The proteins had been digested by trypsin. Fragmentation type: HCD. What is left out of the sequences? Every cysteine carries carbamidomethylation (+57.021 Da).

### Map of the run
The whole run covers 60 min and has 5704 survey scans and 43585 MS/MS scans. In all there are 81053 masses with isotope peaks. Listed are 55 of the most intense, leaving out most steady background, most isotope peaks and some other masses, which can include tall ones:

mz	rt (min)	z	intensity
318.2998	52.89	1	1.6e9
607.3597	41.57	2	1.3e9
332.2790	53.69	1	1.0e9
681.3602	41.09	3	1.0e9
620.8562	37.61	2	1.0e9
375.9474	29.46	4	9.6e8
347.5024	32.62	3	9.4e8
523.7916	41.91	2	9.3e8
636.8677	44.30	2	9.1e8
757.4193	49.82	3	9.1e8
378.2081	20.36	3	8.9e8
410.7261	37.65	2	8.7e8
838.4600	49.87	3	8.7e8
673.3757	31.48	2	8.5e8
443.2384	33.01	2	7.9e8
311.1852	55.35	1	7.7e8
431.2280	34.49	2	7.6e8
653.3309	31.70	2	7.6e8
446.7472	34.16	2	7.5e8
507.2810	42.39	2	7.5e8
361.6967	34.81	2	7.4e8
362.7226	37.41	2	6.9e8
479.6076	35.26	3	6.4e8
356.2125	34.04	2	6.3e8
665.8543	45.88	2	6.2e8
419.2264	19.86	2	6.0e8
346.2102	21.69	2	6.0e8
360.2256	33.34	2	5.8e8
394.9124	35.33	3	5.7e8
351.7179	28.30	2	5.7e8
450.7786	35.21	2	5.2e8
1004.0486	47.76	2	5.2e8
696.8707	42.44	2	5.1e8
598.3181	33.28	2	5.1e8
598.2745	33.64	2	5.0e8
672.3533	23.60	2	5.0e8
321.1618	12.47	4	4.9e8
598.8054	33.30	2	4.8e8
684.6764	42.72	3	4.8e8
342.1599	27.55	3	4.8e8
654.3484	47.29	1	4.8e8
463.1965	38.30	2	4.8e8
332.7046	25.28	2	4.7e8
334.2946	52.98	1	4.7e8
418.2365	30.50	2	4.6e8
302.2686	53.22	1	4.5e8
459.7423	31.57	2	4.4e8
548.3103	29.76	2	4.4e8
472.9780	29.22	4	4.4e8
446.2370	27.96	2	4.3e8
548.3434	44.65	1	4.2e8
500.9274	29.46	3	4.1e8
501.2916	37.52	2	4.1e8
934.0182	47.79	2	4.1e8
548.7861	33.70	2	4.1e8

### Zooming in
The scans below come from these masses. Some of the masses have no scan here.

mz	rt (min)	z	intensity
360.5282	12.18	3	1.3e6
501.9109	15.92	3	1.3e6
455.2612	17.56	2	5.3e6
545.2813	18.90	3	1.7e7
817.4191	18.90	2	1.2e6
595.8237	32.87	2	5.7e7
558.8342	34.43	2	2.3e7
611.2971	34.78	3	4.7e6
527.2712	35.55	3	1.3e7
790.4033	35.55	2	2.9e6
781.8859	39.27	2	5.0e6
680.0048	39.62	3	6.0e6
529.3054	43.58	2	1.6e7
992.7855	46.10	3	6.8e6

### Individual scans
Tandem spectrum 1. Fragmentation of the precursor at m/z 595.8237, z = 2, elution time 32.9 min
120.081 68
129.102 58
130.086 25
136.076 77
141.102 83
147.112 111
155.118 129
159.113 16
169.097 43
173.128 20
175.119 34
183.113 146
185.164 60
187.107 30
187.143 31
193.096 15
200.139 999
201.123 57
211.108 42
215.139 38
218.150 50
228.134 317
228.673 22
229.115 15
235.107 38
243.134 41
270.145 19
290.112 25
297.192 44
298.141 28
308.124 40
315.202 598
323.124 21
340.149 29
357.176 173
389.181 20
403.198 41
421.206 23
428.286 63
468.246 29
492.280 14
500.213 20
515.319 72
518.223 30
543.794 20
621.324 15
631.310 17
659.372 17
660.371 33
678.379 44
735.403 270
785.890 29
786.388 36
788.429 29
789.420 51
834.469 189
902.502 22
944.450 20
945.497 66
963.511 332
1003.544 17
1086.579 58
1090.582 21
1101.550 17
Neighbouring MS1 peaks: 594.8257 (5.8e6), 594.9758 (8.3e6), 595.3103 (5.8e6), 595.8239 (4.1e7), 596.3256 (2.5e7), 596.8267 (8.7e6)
Peak assignments: a2 (200.14), y3 (315.20), y9 (963.51), b2 (228.13), y7 (735.40), y8 (834.47), b3 (357.18), y1 (147.11), internal PA-CO (141.10), Imm-Y (136.08), y5 (515.32), y9-H2O (945.50), y4 (428.29), y1-H2O (129.10), y2-NH3 (201.12), y2 (218.15), y6 (678.38), y3-H2O (297.19), internal PA (169.10), b2-NH3 (211.11), internal IE (243.13), internal GYS (308.12), internal IE-CO (215.14), y6-H2O (660.37), b3-NH3 (340.15), internal GYS-H2O (290.11), y1-NH3 (130.09), internal GYSL (421.21)
Candidates, best first:
#1 NIEVGYSLPAK | 99%

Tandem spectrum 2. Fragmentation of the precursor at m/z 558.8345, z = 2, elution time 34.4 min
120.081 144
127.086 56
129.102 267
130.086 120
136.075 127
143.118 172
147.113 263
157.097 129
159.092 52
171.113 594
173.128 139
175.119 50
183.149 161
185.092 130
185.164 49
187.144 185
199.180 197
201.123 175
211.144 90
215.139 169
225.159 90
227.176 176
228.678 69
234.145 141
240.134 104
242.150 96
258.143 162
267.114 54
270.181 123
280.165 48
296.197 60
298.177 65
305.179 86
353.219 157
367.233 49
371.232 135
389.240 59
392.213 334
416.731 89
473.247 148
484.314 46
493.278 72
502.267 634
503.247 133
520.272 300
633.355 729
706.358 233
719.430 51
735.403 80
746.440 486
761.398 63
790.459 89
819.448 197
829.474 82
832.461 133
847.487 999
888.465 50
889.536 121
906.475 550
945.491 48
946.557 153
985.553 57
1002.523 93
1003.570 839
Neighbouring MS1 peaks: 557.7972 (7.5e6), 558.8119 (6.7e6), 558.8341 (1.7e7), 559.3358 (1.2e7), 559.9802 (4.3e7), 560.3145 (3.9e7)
Peak assignments: y8 (847.49), y10 (1003.57), y6 (633.36), y5-H2O (502.27), b2 (171.11), y7 (746.44), y4 (392.21), y5 (520.27), y1-H2O (129.10), y1 (147.11), internal LL-CO (199.18), internal TL-CO (187.14), internal LL (227.18), internal VT (201.12), a2 (143.12), internal TL (215.14), internal GVT (258.14), b4-H2O (353.22), y9 (946.56), y2 (234.15), internal VT-CO (173.13), b4 (371.23), y5-NH3 (503.25), internal GV (157.10), b3 (270.18), y1-NH3 (130.09), internal GVT-H2O (240.13), internal LQ (242.15), y3 (305.18), y8-H2O (829.47), b5 (484.31)
Candidates, best first:
#1 IGVTLLQSASK | 99%

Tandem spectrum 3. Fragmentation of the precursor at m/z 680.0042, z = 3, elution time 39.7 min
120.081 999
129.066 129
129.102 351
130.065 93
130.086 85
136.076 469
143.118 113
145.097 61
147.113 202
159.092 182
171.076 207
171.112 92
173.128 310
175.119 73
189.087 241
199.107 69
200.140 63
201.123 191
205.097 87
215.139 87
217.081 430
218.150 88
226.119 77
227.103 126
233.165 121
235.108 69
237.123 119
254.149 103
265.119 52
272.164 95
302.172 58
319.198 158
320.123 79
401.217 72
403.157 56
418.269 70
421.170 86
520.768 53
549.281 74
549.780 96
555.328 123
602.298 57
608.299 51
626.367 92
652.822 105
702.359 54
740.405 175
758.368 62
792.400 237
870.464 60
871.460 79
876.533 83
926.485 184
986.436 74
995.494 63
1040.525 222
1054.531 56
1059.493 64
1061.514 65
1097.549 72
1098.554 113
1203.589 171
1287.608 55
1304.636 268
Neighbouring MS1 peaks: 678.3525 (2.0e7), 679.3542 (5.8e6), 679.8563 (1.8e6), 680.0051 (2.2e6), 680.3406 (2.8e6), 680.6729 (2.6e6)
Peak assignments: Imm-F (120.08), Imm-Y (136.08), b2 (217.08), y1-H2O (129.10), y11 (1304.64), a2 (189.09), y9 (1040.53), y1 (147.11), y2-NH3 (201.12), y8 (926.49), Imm-W (159.09), y7 (740.41), y10 (1203.59), y3 (319.20), y5 (555.33), internal TY-CO (237.12), internal GL-CO (143.12), y11²⁺ (652.82), internal GL (171.11), y6 (626.37), y2 (218.15), internal LT (215.14), internal FG (205.10), b4 (421.17), y1-NH3 (130.09), internal DFG (320.12), y4 (418.27), y2-H2O (200.14), y3-NH3 (302.17), y10²⁺ (602.30), b4-H2O (403.16), y11-NH3 (1287.61), y12²⁺ (702.36), y9²⁺ (520.77), internal TY (265.12)
Candidates, best first:
#1 TDFGLTVTYNWNAHVTAK | 99%

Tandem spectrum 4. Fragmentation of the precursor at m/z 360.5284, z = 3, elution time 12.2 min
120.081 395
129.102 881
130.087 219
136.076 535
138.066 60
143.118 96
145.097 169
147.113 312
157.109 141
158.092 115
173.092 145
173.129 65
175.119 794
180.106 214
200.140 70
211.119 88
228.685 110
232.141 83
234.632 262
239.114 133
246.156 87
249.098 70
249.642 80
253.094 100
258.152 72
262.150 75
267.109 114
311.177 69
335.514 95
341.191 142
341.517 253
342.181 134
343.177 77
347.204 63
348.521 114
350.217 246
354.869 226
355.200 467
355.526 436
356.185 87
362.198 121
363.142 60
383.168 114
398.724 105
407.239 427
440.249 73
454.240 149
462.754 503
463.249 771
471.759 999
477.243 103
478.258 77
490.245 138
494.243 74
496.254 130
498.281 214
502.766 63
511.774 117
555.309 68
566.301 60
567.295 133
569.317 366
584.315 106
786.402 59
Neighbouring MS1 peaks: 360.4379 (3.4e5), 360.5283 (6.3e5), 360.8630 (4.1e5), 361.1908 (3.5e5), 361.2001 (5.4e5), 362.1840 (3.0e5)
Peak assignments: y8²⁺ (471.76), y1 (175.12), y8-NH3²⁺ (463.25), y8-H2O²⁺ (462.75), y7²⁺ (407.24), y5-NH3 (569.32), y6²⁺ (350.22), y3²⁺ (180.11), y4-NH3 (498.28), y3-H2O (341.19), y1-H2O (157.11), y3-NH3 (342.18), a2 (239.11), y1-NH3 (158.09), b2 (267.11), y7-NH3²⁺ (398.72), y4-NH3²⁺ (249.64), y2 (262.15), b2-H2O (249.10), b3-H2O (363.14)
Candidates, best first:
#1 HENIARPSR | 99%

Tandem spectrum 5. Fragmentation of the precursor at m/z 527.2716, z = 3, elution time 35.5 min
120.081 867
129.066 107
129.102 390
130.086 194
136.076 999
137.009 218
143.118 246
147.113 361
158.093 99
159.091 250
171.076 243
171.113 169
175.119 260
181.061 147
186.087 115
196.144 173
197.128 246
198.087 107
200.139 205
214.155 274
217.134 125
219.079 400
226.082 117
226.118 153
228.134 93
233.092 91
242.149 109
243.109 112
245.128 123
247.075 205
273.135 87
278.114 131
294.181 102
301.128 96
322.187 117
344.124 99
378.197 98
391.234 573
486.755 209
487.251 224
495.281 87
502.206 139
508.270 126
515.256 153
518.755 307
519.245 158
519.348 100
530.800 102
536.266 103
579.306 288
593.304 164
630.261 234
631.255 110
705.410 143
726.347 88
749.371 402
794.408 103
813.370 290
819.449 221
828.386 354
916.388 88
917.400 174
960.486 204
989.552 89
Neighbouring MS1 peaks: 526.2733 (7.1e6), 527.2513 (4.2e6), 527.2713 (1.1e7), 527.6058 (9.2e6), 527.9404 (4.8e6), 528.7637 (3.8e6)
Peak assignments: Imm-Y (136.08), Imm-F (120.08), y3 (391.23), y1-H2O (129.10), y1 (147.11), y10-NH3²⁺ (579.31), Imm-W (159.09), b6-H2O (630.26), y6 (819.45), y1-NH3 (130.09), y5 (705.41), b4-H2O (502.21), b2-NH3 (226.08), b2 (243.11), internal AGL (242.15), y2 (294.18), y9²⁺ (530.80), y8 (989.55), y8²⁺ (495.28)
Candidates, best first:
#1 QNYNAGLNWKPFK | 99%

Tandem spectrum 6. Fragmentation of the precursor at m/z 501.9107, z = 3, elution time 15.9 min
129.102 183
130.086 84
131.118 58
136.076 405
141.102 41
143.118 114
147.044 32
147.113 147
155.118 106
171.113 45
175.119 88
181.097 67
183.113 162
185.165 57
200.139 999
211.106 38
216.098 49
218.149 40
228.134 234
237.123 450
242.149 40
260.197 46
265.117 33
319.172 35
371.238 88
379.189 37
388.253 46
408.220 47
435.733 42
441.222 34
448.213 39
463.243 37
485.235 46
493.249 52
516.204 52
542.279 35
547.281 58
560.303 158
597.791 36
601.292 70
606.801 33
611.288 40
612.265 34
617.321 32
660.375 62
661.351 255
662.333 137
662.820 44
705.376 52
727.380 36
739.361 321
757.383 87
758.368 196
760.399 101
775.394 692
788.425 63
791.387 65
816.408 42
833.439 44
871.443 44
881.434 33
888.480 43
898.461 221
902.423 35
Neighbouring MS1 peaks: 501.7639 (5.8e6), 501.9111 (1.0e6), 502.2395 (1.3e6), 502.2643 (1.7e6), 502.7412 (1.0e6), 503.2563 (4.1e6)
Peak assignments: Imm-Y (136.08), y1 (175.12), y7 (788.43), y6 (660.38), y5 (547.28), y4-NH3²⁺ (216.10), y4 (448.21), y8²⁺ (463.24), y11-H2O²⁺ (597.79), y3 (319.17), y10²⁺ (542.28), y11²⁺ (606.80)
Candidates, best first:
#1 YQEGTHQLVESGR | 90%

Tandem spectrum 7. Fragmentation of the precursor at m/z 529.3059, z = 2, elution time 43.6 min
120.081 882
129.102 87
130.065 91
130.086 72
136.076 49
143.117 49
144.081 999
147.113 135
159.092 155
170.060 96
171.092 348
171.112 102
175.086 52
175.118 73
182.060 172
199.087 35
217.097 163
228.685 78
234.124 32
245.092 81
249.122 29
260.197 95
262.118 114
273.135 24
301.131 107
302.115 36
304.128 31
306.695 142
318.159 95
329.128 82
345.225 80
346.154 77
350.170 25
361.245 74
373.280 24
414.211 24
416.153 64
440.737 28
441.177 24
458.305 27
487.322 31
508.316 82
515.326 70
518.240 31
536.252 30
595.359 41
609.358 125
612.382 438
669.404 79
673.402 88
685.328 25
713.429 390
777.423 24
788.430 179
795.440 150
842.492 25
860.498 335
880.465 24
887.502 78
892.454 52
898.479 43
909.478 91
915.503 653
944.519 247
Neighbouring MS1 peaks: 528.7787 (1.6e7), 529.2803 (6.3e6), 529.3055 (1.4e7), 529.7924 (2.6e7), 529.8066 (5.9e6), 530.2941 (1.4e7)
Peak assignments: y8 (944.52), y6 (788.43), Imm-W (159.09), y1 (147.11), b2 (171.11), y2 (260.20), y5 (673.40), y1-H2O (129.10), y7 (887.50), y1-NH3 (130.09), a2 (143.12), y4 (487.32), b6 (685.33), y3 (373.28)
Candidates, best first:
#1 LGVDWNLLK | 99%

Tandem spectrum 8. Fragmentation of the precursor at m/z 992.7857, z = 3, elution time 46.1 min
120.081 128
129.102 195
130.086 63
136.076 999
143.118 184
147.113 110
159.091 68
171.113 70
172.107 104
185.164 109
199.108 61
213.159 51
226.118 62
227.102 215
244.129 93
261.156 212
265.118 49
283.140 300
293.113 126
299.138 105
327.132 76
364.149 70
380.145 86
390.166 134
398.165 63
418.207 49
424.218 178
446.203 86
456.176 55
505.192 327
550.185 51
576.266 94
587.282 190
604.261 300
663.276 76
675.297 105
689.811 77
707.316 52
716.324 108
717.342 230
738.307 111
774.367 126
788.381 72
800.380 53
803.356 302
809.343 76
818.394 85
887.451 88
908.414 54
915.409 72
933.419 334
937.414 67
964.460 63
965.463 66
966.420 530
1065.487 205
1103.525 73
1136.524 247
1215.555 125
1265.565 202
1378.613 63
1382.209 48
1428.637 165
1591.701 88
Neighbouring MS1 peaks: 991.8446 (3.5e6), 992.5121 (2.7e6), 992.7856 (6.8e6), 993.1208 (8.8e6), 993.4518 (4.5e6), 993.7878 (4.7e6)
Peak assignments: Imm-Y (136.08), y7 (966.42), internal PEYD (505.19), y6 (803.36), internal PGQ (283.14), internal PEYDV (604.26), y9 (1136.52), internal PEYDVI (717.34), internal PE (227.10), y2 (261.16), y8 (1065.49), y10 (1265.57), y1-H2O (129.10), y4 (587.28), a2 (143.12), y3 (424.22), y11 (1428.64), internal PEY (390.17), b7 (774.37), internal EY (293.11), internal PGQYYE (738.31), y1 (147.11), internal VI-CO (185.16), y5 (716.32), internal YY-CO (299.14), b6 (675.30), y2-NH3 (244.13), y12 (1591.70), b8 (887.45), internal YSE (380.15), internal PGQY (446.20), internal YY (327.13), b10 (1103.53), b2 (171.11), internal YEA (364.15), y15²⁺ (937.41), internal DPGQ (398.17), y1-NH3 (130.09), internal PE-CO (199.11), internal YYE (456.18), internal VI (213.16), internal EY-CO (265.12)
Candidates, best first:
#1 AVPEYDVITDPGQYYEAVYSEYYNK | 99%

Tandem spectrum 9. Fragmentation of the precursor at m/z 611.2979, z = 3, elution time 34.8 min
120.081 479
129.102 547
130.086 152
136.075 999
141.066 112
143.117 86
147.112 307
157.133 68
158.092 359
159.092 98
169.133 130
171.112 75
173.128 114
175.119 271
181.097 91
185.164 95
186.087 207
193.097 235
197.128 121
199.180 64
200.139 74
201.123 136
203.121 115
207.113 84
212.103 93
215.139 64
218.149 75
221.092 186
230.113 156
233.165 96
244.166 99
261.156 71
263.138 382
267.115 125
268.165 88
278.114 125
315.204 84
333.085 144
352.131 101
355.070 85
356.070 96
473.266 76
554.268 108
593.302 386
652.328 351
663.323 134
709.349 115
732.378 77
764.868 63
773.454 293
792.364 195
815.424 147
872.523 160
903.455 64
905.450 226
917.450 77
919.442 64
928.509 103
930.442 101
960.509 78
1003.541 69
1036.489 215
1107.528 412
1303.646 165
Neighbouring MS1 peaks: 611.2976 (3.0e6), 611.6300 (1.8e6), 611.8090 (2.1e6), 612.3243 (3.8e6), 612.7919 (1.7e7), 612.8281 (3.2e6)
Peak assignments: y9 (1107.53), a2 (158.09), y11²⁺ (652.33), y1 (175.12), y7 (905.45), y8 (1036.49), b2 (186.09), y6 (792.36), y11 (1303.65), y5 (663.32), y12²⁺ (709.35), y9²⁺ (554.27), internal PVA (268.17), y13-NH3²⁺ (764.87)
Candidates, best first:
#1 NATQNPVAMLEMKNDR | 99%

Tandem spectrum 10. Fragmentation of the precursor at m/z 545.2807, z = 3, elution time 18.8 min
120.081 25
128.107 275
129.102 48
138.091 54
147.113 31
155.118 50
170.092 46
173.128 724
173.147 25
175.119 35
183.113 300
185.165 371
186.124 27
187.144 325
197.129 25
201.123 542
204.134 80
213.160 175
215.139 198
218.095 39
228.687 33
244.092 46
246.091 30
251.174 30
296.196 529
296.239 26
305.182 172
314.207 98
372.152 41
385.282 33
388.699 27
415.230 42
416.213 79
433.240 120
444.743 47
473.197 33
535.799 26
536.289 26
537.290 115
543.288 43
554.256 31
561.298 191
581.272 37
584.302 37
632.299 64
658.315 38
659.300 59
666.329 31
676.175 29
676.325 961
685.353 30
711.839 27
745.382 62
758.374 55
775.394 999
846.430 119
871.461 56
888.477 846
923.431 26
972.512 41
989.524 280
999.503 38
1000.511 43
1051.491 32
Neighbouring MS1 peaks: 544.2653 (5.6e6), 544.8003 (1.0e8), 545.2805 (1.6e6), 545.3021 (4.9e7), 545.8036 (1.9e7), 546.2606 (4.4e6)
Peak assignments: a2 (185.17), b2 (213.16), y4 (537.29), y9-H2O²⁺ (581.27), y1 (175.12), y8 (1051.49), y5 (666.33), y7 (923.43)
Candidates, best first:
#1 VLLEQQEQEPQHR | 90%

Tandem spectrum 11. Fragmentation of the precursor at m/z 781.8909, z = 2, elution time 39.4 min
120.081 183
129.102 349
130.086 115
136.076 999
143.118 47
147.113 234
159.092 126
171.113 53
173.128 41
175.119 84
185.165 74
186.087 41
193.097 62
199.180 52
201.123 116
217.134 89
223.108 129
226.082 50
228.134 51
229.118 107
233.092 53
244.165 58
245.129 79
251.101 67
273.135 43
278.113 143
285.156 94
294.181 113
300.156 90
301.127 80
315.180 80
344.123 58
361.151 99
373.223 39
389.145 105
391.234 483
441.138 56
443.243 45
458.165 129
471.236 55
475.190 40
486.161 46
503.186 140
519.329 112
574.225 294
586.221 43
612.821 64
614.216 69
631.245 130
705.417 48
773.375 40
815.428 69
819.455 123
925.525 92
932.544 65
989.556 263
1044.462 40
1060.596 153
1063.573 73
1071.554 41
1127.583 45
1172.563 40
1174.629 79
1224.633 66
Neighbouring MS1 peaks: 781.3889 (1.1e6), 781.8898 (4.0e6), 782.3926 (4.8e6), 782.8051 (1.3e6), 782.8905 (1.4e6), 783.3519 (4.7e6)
Against scan 5, this peptide measures about 17.03 Da lighter. Shared peaks include scan 5's y1, y2, y3, y5, y6 and y8. Moved by the same mass: that scan's b2 to 226.08.
Peak assignments: Imm-Y (136.08), y3 (391.23), y1-H2O (129.10), b5 (574.23), y8 (989.56), y1 (147.11), Imm-F (120.08), y9 (1060.60), internal NY (278.11), b4 (503.19), b6 (631.25), Imm-W (159.09), y6 (819.46), y1-NH3 (130.09), y2 (294.18), y4 (519.33), b3 (389.15), a3 (361.15), internal GLN (285.16), internal PF-CO (217.13), internal NW (301.13), internal WK (315.18), internal PF (245.13), y10 (1174.63), b6-NH3 (614.22), y7 (932.54), internal GLNW (471.24), internal GL (171.11), internal LN (228.13), b2 (226.08), y5 (705.42), internal GL-CO (143.12), b4-NH3 (486.16), internal NW-CO (273.14), internal NA (186.09), a4 (475.19), parent-NH3²⁺ (773.38), b9 (1044.46), b10 (1172.56), y3-H2O (373.22)
Candidates, best first:
#1 [Gln->pyro-Glu]-QNYNAGLNWKPFK | 99%

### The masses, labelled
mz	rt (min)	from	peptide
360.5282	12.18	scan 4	HENIARPSR
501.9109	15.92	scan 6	YQEGTHQLVESGR
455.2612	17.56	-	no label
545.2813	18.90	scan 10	VLLEQQEQEPQHR
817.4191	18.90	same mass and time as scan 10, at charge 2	VLLEQQEQEPQHR
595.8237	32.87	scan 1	NIEVGYSLPAK
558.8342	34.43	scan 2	IGVTLLQSASK
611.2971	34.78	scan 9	NATQNPVAMLEMKNDR
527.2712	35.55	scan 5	QNYNAGLNWKPFK
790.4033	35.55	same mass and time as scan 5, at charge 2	QNYNAGLNWKPFK
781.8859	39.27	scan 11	[Gln->pyro-Glu]-QNYNAGLNWKPFK
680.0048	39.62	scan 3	TDFGLTVTYNWNAHVTAK
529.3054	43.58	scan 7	LGVDWNLLK
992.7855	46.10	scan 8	AVPEYDVITDPGQYYEAVYSEYYNK